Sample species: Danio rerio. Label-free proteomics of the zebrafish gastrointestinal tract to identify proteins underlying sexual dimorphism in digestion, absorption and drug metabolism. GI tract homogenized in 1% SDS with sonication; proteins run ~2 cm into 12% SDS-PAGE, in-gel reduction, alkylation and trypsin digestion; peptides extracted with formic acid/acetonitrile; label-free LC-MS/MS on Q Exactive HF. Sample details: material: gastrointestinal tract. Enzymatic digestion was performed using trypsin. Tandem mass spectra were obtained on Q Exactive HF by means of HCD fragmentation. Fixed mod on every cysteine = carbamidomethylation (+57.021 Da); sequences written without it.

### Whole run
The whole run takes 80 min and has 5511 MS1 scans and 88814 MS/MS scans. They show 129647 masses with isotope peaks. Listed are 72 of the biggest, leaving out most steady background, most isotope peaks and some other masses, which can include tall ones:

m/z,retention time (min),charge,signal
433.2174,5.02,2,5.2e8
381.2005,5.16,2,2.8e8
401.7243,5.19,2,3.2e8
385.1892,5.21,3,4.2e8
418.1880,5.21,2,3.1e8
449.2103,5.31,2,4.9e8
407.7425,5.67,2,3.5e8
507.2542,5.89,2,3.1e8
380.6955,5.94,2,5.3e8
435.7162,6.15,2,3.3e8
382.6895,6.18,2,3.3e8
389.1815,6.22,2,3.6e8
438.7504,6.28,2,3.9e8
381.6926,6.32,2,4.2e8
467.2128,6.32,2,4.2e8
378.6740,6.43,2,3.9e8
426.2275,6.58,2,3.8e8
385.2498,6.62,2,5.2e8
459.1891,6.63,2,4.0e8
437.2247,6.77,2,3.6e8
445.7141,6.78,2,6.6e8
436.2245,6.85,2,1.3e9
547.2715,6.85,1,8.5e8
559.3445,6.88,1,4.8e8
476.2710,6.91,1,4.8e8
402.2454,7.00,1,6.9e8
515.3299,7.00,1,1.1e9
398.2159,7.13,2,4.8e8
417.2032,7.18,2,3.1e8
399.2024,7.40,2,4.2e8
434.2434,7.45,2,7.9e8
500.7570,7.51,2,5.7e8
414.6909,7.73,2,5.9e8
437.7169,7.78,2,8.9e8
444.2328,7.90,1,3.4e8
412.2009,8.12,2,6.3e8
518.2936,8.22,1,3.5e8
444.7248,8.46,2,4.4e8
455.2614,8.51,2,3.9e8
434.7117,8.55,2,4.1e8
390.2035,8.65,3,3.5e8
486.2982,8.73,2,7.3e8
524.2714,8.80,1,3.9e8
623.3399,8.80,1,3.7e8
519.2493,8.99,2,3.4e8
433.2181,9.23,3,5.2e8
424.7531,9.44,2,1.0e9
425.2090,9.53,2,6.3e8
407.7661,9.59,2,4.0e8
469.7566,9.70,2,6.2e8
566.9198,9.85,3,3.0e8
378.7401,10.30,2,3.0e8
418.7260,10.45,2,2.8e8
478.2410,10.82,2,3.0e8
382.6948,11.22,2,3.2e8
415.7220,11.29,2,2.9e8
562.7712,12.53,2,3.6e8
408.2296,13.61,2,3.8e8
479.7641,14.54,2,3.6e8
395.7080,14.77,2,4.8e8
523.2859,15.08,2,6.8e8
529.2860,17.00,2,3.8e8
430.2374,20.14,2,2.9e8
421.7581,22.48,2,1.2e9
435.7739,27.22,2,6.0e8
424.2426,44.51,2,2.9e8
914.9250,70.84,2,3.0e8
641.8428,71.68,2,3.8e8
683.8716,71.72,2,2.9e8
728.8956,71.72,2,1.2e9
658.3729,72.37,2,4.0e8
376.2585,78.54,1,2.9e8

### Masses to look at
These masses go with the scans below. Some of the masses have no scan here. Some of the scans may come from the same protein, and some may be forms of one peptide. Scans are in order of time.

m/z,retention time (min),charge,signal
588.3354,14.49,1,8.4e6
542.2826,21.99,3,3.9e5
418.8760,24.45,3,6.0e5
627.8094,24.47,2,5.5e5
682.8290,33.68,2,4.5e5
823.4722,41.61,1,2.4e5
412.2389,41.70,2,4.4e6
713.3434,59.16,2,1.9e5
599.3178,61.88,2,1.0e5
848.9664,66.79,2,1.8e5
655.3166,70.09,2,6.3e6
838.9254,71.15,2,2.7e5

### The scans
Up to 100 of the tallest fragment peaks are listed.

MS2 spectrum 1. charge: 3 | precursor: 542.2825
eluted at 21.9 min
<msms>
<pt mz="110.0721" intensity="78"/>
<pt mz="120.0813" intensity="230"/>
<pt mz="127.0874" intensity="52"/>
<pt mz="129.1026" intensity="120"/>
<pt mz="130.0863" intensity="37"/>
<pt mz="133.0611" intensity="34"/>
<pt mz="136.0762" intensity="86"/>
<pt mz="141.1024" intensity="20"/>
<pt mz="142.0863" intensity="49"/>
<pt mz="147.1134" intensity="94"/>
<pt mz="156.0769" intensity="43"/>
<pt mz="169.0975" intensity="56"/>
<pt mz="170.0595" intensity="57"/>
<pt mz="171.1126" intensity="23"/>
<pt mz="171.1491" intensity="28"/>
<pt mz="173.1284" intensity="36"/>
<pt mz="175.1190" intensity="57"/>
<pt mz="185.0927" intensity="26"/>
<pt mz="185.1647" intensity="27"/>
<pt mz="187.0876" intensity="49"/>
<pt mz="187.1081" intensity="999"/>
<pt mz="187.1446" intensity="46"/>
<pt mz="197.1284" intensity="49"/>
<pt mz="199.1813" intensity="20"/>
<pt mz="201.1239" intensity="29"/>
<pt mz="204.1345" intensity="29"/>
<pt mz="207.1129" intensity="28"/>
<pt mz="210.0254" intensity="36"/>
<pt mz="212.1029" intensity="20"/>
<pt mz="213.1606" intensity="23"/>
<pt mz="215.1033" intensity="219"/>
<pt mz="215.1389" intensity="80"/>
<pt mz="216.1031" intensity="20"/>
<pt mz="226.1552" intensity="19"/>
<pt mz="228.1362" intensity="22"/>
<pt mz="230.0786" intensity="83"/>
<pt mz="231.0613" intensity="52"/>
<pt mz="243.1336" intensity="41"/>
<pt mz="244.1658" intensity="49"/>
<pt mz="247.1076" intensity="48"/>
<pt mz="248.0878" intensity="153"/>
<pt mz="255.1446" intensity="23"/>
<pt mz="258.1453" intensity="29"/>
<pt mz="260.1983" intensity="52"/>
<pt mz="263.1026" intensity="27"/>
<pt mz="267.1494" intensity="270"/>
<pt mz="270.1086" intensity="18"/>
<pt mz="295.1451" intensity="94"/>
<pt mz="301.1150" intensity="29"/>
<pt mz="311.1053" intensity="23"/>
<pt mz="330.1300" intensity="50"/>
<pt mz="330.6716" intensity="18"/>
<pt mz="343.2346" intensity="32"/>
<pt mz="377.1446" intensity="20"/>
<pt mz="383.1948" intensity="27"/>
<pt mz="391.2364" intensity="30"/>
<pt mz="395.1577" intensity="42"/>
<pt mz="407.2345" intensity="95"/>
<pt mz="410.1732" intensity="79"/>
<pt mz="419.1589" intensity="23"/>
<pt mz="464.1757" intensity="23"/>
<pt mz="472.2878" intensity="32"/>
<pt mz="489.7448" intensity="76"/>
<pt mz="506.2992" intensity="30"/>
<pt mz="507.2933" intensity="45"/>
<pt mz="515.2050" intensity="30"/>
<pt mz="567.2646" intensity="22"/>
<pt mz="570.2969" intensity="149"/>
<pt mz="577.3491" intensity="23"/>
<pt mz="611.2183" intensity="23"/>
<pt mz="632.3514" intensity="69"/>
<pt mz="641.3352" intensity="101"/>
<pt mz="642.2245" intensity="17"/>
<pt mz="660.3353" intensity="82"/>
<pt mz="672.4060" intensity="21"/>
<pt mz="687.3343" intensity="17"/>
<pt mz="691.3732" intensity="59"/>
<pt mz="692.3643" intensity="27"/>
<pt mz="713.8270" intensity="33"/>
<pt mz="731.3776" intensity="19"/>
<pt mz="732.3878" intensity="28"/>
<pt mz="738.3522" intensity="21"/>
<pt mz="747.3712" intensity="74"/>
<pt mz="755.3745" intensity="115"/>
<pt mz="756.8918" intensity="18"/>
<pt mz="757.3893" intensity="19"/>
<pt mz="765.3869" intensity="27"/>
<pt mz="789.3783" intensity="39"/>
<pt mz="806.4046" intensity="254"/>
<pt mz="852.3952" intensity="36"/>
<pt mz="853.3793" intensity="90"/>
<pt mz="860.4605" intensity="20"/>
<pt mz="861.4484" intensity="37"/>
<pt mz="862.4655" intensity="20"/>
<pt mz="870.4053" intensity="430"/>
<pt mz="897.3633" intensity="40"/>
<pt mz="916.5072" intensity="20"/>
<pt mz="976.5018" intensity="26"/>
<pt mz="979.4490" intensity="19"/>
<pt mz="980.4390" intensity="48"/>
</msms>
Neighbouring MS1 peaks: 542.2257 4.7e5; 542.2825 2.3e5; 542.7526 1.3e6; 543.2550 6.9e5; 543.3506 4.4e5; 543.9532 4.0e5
Suggested sequence: IEKEHQISPGDFPK
Probability: 90%
From: EH domain-containing protein 1 (ehd1b, Q66HW2)
Peak labels: 110.0721 = imm. H; 120.0813 = imm. F; 129.1026 = y1-H2O; 130.0863 = y1-NH3; 147.1134 = y1; 215.1389 = a2; 226.1552 = y2-H2O; 243.1336 = b2; 244.1658 = y2; 330.6716 = y6++; 343.2346 = a3; 383.1948 = b6++; 391.2364 = y3; 660.3353 = y6; 747.3712 = y7; 765.3869 = b6; 860.4605 = y8; 861.4484 = b7-NH3
Further peaks fit a co-eluting peptide: DVDNAYM(ox)IK (2+), giving 215.1033 = b2; 260.1983 = y2; 330.1300 = b3; 407.2345 = y3; 570.2969 = y4; 641.3352 = y5; 755.3745 = y6; 870.4053 = y7

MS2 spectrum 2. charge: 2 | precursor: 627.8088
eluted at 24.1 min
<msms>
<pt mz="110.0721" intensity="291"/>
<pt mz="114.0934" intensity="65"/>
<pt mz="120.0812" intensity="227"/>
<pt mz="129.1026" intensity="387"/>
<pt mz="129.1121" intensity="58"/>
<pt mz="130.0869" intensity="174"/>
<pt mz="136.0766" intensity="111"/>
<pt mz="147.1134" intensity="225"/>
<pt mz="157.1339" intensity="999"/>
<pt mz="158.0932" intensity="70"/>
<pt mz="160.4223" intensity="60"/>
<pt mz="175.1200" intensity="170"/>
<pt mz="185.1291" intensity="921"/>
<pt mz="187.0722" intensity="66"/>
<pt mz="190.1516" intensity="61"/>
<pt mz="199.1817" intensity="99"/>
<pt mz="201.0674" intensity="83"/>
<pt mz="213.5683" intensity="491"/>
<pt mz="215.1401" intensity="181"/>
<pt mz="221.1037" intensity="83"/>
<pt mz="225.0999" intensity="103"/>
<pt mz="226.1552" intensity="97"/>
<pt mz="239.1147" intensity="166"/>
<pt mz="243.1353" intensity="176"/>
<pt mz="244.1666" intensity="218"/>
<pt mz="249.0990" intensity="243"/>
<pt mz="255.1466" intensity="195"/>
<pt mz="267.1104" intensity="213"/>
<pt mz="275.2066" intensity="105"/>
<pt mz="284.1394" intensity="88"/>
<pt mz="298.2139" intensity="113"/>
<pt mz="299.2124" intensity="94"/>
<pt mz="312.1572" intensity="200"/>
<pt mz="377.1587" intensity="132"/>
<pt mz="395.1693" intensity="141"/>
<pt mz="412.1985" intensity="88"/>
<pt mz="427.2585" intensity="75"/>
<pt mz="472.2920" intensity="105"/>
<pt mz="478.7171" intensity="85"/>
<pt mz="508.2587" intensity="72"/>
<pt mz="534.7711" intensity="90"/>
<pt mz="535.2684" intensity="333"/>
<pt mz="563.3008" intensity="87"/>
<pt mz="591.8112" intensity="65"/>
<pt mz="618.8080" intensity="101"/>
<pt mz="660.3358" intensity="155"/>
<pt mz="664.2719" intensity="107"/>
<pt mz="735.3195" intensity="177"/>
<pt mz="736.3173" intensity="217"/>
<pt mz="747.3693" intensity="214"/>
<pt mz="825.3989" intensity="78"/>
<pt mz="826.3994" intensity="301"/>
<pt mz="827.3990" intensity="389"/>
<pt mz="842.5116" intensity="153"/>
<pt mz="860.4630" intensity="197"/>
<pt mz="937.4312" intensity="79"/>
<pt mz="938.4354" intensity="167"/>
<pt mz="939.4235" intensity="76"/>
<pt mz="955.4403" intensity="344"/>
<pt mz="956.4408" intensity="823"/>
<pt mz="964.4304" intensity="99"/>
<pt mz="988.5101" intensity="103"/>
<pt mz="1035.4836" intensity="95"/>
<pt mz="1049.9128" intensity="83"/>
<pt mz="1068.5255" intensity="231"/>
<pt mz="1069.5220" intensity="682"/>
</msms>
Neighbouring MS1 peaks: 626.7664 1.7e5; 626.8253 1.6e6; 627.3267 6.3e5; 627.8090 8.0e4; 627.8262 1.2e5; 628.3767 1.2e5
Relative to scan 1, the neutral mass is about 370.22 Da lighter. Shared peaks include that scan's y1, y2, y6, y7 and y8. Moved by the same mass: scan 1's b6 to 395.1693 (b3 here).
Suggested sequence: EHQISPGDFPK
Probability: 99%
From: EH domain-containing protein 1 (ehd1b, Q66HW2)
Peak labels: 110.0721 = imm. H; 120.0812 = imm. F; 129.1026 = y1-H2O; 130.0869 = y1-NH3; 147.1134 = y1; 226.1552 = y2-H2O; 239.1147 = a2; 244.1666 = y2; 249.0990 = b2-H2O; 267.1104 = b2; 377.1587 = b3-H2O; 395.1693 = b3; 508.2587 = b4; 618.8080 = precursor-H2O++; 660.3358 = y6; 747.3693 = y7; 860.4630 = y8; 988.5101 = y9

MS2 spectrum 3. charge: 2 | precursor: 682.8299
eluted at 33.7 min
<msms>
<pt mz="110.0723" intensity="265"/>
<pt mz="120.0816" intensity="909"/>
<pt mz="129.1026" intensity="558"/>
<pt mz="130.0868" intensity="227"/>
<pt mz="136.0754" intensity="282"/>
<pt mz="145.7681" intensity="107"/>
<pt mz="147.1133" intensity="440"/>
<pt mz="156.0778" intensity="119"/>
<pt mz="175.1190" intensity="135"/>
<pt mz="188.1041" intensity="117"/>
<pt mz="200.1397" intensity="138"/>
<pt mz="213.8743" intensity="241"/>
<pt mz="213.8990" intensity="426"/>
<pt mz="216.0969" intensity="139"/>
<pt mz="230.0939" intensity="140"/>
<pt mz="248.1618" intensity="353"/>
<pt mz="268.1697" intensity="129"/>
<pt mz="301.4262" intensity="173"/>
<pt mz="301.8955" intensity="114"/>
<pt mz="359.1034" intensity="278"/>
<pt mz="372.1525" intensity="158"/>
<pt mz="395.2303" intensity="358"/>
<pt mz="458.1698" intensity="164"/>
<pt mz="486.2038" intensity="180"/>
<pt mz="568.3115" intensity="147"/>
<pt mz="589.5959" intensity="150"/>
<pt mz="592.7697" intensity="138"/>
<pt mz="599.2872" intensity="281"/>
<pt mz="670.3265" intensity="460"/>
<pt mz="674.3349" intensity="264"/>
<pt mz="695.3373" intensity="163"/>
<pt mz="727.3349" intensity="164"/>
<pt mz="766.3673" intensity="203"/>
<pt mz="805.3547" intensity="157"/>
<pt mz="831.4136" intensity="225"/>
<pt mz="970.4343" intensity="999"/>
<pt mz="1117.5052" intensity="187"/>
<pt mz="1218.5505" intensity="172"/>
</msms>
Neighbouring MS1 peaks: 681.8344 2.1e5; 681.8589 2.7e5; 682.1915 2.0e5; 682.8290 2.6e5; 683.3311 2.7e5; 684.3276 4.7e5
Suggested sequence: M(ox)QE(-h2o)VLAGQDFTK
Probability: 85%
From: EH domain-containing protein 1 (ehd1b, Q66HW2)
Peak labels: 120.0816 = imm. F; 129.1026 = y1-H2O; 130.0868 = y1-NH3; 147.1133 = y1; 248.1618 = y2; 372.1525 = internal AGQD; 395.2303 = y3; 486.2038 = b4; 599.2872 = b5; 670.3265 = b6; 695.3373 = y6; 970.4343 = b9; 1117.5052 = b10; 1218.5505 = b11

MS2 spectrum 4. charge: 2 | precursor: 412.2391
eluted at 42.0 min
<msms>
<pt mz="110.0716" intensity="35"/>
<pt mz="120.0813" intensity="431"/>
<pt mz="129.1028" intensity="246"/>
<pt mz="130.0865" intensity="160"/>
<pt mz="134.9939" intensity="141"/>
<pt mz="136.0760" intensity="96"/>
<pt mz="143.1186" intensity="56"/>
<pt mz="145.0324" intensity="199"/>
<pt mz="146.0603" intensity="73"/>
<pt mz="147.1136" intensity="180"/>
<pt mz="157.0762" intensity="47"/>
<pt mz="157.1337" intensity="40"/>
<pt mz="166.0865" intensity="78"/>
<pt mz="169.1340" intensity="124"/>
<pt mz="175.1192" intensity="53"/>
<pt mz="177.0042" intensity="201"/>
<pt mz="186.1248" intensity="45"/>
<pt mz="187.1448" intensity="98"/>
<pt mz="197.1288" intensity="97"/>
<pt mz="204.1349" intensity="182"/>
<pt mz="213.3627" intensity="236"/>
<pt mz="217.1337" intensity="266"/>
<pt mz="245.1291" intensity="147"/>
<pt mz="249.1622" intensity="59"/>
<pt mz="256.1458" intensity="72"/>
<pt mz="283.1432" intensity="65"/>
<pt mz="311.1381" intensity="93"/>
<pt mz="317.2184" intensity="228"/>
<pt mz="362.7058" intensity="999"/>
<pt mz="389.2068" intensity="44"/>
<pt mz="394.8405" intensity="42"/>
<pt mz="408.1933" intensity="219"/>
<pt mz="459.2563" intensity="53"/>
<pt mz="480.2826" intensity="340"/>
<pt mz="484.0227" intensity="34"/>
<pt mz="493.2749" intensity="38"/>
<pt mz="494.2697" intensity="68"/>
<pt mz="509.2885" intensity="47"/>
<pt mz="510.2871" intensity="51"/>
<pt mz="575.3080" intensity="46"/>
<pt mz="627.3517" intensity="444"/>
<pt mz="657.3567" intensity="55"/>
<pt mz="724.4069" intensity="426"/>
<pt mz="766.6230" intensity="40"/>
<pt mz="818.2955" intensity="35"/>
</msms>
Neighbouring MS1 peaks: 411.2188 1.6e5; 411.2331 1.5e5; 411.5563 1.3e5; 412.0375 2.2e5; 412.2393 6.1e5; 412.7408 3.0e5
Suggested sequence: VPFYLGK
Probability: 99%
From: Heterogeneous nuclear ribonucleoprotein U (hnrnpub, Q5RHQ7)
Peak labels: 120.0813 = imm. F; 129.1028 = y1-H2O; 130.0865 = y1-NH3; 136.0760 = imm. Y; 147.1136 = y1; 169.1340 = a2; 186.1248 = y2-H2O; 197.1288 = b2; 204.1349 = y2; 217.1337 = internal PF-CO; 245.1291 = internal PF; 283.1432 = internal FY-CO; 311.1381 = internal FY; 317.2184 = y3; 362.7058 = y6++; 408.1933 = internal PFY; 480.2826 = y4; 627.3517 = y5; 724.4069 = y6

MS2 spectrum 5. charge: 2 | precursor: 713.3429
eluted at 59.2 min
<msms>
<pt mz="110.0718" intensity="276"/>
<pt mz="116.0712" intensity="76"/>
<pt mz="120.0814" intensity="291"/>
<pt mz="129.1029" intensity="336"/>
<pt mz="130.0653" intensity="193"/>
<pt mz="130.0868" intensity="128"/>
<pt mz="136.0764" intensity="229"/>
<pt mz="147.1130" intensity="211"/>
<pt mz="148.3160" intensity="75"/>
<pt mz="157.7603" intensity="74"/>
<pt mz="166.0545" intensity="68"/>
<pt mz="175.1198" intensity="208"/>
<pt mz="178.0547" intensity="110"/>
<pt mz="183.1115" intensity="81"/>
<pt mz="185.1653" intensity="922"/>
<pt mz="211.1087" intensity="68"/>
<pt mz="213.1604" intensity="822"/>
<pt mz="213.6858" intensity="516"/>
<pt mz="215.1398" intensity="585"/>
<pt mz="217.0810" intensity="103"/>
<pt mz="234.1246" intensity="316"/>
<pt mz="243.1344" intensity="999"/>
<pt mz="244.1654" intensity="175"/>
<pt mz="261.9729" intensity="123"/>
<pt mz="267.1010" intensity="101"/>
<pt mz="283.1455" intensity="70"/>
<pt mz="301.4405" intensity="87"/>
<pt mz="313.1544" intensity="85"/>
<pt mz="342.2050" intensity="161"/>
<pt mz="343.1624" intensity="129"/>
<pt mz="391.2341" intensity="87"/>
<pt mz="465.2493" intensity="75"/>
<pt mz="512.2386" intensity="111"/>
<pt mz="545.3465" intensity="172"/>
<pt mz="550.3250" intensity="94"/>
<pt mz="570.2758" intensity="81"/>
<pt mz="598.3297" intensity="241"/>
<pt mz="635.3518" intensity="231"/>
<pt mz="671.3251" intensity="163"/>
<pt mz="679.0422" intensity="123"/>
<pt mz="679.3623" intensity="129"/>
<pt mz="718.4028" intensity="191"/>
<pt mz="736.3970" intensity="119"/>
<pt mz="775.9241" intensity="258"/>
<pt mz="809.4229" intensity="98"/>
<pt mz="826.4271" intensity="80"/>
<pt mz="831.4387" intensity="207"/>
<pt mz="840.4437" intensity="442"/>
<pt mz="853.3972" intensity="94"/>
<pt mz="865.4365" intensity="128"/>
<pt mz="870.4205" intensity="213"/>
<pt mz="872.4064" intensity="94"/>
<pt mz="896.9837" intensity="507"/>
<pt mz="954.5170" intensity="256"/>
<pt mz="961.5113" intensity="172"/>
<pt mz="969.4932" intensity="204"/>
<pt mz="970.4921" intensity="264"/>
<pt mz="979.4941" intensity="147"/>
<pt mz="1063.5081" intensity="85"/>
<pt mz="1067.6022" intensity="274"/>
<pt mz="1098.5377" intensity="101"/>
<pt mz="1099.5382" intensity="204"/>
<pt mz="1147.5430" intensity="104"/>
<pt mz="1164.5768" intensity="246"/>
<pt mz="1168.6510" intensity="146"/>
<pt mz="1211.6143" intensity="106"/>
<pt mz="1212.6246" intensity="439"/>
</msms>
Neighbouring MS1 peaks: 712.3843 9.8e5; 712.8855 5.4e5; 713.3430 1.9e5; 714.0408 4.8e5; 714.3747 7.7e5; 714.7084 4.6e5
Suggested sequence: NFGQNETPFFPK
Probability: 99%
From: Heterogeneous nuclear ribonucleoprotein U (hnrnpub, Q5RHQ7)
Peak labels: 120.0814 = imm. F; 129.1029 = y1-H2O; 130.0868 = y1-NH3; 147.1130 = y1; 234.1246 = a2; 244.1654 = y2; 391.2341 = y3; 635.3518 = y5; 718.4028 = y6-H2O; 736.3970 = y6; 865.4365 = y7; 979.4941 = y8; 1147.5430 = y10-NH3; 1164.5768 = y10

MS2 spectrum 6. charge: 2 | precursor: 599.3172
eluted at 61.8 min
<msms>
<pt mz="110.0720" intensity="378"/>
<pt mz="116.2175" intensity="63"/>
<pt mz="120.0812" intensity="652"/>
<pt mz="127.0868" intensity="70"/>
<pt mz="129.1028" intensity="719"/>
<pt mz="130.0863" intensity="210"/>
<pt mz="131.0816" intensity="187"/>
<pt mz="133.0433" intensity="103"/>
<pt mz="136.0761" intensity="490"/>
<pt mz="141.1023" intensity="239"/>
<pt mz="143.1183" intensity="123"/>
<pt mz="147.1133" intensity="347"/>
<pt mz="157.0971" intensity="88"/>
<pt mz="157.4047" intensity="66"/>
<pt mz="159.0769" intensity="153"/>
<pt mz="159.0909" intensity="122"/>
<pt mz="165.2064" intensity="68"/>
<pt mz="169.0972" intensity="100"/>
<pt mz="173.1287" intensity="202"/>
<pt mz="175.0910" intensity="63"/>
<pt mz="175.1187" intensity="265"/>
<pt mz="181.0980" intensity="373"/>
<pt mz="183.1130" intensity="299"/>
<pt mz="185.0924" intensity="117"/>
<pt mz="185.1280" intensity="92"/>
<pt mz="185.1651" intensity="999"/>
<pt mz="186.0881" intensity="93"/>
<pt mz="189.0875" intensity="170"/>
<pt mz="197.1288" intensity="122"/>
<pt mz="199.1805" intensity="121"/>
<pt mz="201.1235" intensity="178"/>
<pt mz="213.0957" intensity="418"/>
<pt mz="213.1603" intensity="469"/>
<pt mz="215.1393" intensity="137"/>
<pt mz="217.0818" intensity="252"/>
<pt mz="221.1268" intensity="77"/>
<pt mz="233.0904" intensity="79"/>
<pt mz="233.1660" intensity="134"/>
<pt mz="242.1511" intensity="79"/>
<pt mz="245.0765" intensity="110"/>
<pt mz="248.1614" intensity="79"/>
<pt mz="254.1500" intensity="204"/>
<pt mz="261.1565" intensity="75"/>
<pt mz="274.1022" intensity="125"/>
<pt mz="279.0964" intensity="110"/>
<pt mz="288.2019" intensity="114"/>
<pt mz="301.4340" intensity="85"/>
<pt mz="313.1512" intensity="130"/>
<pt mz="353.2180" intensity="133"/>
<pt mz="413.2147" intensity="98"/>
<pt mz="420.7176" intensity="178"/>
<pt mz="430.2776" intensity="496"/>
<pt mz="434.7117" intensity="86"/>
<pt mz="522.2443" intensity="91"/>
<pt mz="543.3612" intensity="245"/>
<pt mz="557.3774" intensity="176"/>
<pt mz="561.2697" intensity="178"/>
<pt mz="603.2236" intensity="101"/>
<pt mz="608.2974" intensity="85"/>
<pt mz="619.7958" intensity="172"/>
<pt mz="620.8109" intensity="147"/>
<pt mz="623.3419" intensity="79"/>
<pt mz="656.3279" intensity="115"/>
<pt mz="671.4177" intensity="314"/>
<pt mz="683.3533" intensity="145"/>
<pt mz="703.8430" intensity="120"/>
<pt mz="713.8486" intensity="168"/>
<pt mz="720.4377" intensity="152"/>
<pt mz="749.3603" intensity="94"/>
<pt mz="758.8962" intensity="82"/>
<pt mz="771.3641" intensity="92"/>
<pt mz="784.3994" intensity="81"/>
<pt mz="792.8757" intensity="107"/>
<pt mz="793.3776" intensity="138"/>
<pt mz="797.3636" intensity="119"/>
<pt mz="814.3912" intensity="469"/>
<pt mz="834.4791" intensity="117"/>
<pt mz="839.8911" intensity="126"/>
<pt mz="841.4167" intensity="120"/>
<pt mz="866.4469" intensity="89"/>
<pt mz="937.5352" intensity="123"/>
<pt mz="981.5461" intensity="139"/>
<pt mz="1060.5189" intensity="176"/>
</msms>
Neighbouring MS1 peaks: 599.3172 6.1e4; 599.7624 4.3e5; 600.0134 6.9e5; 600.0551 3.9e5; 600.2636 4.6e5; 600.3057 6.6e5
Suggested sequence: SEFNYGLVIR
Probability: 90%
From: isoleucine--tRNA ligase (iars2, F1QUQ0)
Peak labels: 120.0812 = imm. F; 136.0761 = imm. Y; 175.1187 = y1; 189.0875 = a2; 217.0818 = b2; 288.2019 = y2; 557.3774 = y5; 720.4377 = y6; 834.4791 = y7; 981.5461 = y8

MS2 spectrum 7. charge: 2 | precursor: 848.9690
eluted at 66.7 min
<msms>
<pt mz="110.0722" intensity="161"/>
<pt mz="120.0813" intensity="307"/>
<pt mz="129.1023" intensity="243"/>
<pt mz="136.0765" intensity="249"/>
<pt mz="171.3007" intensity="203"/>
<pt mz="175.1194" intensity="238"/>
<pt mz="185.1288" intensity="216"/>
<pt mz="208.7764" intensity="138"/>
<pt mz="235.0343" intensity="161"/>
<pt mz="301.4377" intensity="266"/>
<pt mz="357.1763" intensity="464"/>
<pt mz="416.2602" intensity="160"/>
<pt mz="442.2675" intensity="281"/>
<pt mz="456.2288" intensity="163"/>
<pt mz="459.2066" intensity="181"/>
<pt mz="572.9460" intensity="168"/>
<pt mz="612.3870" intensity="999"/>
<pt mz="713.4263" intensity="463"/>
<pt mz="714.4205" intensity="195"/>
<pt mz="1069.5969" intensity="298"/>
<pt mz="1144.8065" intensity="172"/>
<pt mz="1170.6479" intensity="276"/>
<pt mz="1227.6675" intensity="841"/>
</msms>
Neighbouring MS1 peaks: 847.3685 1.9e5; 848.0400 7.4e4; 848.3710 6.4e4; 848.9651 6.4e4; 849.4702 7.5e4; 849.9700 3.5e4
Suggested sequence: ALGDLGTNELTPVQIR
Probability: 99%
From: isoleucine--tRNA ligase (iars2, F1QUQ0)
Peak labels: 175.1194 = y1; 185.1288 = b2; 357.1763 = b4; 416.2602 = y3; 612.3870 = y5; 713.4263 = y6; 1069.5969 = y9; 1170.6479 = y10; 1227.6675 = y11

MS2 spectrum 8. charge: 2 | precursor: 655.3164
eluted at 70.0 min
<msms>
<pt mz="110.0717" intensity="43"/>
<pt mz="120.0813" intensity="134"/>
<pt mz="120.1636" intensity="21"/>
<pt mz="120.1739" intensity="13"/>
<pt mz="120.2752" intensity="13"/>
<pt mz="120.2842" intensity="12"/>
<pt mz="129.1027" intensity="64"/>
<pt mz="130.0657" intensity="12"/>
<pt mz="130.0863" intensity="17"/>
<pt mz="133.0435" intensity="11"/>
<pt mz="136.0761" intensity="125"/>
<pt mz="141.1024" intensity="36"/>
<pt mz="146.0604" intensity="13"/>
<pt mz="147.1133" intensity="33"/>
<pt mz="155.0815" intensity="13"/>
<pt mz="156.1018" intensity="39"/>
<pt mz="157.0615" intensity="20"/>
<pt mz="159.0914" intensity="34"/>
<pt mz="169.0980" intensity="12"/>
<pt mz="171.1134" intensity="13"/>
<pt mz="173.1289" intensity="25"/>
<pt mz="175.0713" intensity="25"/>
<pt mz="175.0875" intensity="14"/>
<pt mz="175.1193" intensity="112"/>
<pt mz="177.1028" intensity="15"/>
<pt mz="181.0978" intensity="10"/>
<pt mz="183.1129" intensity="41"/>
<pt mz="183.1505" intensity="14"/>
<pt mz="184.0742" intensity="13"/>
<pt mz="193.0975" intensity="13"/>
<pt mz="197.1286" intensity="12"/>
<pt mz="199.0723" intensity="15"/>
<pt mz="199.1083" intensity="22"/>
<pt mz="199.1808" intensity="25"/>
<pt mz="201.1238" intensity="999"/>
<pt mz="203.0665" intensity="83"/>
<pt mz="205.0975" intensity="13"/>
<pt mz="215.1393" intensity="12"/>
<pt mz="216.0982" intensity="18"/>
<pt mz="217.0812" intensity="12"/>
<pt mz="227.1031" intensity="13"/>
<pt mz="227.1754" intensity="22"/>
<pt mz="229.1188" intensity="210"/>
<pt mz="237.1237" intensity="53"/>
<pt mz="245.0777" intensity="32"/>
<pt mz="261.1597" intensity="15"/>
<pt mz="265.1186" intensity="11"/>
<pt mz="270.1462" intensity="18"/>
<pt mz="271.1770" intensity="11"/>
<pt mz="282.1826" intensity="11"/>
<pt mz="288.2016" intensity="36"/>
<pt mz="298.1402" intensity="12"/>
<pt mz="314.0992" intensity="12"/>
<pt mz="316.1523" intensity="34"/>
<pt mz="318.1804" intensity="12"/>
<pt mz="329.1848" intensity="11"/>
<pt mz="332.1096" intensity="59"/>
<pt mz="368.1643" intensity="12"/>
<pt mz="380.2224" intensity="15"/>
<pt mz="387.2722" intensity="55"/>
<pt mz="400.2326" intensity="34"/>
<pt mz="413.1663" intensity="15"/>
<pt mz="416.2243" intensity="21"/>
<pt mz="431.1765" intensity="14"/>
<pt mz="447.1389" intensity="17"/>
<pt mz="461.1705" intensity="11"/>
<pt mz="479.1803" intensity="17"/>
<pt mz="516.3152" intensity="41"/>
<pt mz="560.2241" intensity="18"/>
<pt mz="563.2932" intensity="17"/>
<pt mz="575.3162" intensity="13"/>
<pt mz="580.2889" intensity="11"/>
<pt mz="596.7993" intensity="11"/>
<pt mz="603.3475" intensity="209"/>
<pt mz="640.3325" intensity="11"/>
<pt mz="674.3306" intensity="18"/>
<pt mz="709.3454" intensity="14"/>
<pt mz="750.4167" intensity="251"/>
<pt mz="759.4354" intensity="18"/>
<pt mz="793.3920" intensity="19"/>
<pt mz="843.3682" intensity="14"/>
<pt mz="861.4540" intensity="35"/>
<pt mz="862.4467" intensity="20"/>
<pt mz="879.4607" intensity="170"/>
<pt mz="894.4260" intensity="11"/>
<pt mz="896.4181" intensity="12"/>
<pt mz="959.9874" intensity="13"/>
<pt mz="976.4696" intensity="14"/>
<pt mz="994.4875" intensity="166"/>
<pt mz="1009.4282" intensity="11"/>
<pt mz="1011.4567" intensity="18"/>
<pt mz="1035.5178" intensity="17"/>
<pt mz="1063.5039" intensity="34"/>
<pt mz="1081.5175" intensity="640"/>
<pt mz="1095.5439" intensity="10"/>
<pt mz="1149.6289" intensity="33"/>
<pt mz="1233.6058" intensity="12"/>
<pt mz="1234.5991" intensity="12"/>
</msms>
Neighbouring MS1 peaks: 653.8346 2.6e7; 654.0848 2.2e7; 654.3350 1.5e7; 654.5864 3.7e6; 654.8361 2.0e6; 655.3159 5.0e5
Suggested sequence: DISDEFSEVIR
Probability: 99%
From: EH domain-containing protein 1 (ehd1b, Q66HW2)
Peak labels: 120.0813 = imm. F; 175.0713 = internal SD-CO; 175.1193 = y1; 199.0723 = internal SE-H2O; 201.1238 = a2; 203.0665 = internal SD; 217.0812 = internal SE; 229.1188 = b2; 245.0777 = internal DE; 271.1770 = y2-NH3; 288.2016 = y2; 298.1402 = b3-H2O; 314.0992 = internal SDE-H2O; 316.1523 = b3; 332.1096 = internal SDE; 387.2722 = y3; 413.1663 = b4-H2O; 431.1765 = b4; 479.1803 = internal SDEF; 516.3152 = y4; 560.2241 = b5; 603.3475 = y5; 750.4167 = y6; 861.4540 = y7-H2O; 879.4607 = y7; 976.4696 = y8-H2O; 994.4875 = y8; 1063.5039 = y9-H2O; 1081.5175 = y9

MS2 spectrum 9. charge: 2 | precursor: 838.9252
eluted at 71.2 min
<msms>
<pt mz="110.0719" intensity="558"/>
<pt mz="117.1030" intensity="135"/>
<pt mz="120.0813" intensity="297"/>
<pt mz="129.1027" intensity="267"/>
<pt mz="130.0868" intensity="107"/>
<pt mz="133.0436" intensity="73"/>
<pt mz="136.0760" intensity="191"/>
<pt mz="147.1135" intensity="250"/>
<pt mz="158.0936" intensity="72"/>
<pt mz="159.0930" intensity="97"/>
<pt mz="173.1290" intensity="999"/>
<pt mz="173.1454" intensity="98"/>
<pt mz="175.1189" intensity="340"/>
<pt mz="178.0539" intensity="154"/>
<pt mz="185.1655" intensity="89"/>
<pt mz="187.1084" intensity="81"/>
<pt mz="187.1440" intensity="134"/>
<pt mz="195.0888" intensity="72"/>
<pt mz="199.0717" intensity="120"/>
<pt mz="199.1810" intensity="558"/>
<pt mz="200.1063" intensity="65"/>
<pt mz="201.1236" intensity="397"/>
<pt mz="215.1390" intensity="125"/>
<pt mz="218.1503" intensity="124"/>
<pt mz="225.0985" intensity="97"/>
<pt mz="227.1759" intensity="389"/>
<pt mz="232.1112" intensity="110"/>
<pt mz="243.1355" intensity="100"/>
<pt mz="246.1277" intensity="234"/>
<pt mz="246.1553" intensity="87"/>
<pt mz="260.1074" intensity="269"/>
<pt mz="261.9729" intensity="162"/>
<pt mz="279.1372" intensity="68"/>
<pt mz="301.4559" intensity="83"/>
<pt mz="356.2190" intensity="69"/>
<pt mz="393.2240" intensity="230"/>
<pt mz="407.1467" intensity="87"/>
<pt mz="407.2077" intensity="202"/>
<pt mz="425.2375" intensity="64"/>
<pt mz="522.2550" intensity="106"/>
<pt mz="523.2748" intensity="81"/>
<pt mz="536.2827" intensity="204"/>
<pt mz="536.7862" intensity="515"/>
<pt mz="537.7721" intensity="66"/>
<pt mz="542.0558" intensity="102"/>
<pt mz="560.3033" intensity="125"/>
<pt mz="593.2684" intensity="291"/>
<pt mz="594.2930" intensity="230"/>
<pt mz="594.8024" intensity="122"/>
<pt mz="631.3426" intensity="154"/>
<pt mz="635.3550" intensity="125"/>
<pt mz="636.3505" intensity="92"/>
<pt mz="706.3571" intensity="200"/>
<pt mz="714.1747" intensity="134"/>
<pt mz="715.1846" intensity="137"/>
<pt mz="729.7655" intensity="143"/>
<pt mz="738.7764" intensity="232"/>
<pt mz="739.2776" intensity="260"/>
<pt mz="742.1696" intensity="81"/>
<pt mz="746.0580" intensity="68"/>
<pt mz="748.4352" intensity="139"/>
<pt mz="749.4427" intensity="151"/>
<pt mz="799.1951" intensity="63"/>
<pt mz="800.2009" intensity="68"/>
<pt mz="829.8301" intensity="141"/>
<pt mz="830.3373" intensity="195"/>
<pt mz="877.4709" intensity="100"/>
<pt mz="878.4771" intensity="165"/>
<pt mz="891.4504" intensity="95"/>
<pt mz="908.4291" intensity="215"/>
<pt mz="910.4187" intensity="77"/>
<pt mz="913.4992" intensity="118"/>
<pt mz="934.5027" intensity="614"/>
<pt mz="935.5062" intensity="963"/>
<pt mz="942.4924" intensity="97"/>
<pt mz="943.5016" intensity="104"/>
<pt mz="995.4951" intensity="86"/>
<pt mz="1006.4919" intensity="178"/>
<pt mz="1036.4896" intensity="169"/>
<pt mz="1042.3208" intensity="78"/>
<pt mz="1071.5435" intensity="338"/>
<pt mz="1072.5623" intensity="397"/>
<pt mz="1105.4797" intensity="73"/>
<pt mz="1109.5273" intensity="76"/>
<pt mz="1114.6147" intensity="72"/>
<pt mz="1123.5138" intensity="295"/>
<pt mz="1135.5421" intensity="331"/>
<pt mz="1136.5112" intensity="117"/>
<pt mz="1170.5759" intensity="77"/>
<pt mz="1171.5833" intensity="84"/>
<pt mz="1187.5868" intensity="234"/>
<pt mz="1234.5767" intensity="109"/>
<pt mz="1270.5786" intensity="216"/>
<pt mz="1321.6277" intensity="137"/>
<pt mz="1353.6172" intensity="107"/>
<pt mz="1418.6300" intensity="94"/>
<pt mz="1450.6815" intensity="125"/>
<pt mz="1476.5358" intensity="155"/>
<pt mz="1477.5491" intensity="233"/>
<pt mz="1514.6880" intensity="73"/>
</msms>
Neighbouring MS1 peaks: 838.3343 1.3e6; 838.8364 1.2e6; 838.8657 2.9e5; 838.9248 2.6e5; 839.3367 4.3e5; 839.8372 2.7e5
Suggested sequence: LLESVEDM(ox)LANDIAK
Probability: 99%
From: EH domain-containing protein 1 (ehd1b, Q66HW2)
Peak labels: 129.1027 = y1-H2O; 130.0868 = y1-NH3; 147.1135 = y1; 199.1810 = a2; 201.1236 = y2-NH3; 218.1503 = y2; 227.1759 = b2; 356.2190 = b3; 425.2375 = b4-H2O; 560.3033 = y5; 631.3426 = y6; 891.4504 = y8; 942.4924 = y9-CH4SO; 943.5016 = y9-CH4SO isotope; 1006.4919 = y9; 1135.5421 = y10; 1321.6277 = y12; 1450.6815 = y13

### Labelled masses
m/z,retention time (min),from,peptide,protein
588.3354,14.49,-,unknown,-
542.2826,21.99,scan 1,IEKEHQISPGDFPK,ehd1b
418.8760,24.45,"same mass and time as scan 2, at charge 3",EHQISPGDFPK,ehd1b
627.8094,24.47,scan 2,EHQISPGDFPK,ehd1b
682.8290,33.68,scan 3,M(ox)QE(-h2o)VLAGQDFTK,ehd1b
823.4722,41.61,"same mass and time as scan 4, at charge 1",VPFYLGK,hnrnpub
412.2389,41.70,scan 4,VPFYLGK,hnrnpub
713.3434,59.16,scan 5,NFGQNETPFFPK,hnrnpub
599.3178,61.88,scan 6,SEFNYGLVIR,iars2
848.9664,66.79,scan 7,ALGDLGTNELTPVQIR,iars2
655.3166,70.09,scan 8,DISDEFSEVIR,ehd1b
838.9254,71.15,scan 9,LLESVEDM(ox)LANDIAK,ehd1b

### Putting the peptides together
- Scans 1, 2, 3, 8 and 9: 5 peptides of EH domain-containing protein 1 (ehd1b, Q66HW2). These scans cover residues 194-204, 341-354, 358-369 and 377-391 of its 532 residues.
- Scans 4 and 5: 2 peptides of Heterogeneous nuclear ribonucleoprotein U (hnrnpub, Q5RHQ7). These scans cover residues 375-386 and 476-482 of its 796 residues.
- Scans 6 and 7: 2 peptides of isoleucine--tRNA ligase (iars2, F1QUQ0). These scans cover residues 135-150 and 744-753 of its 983 residues.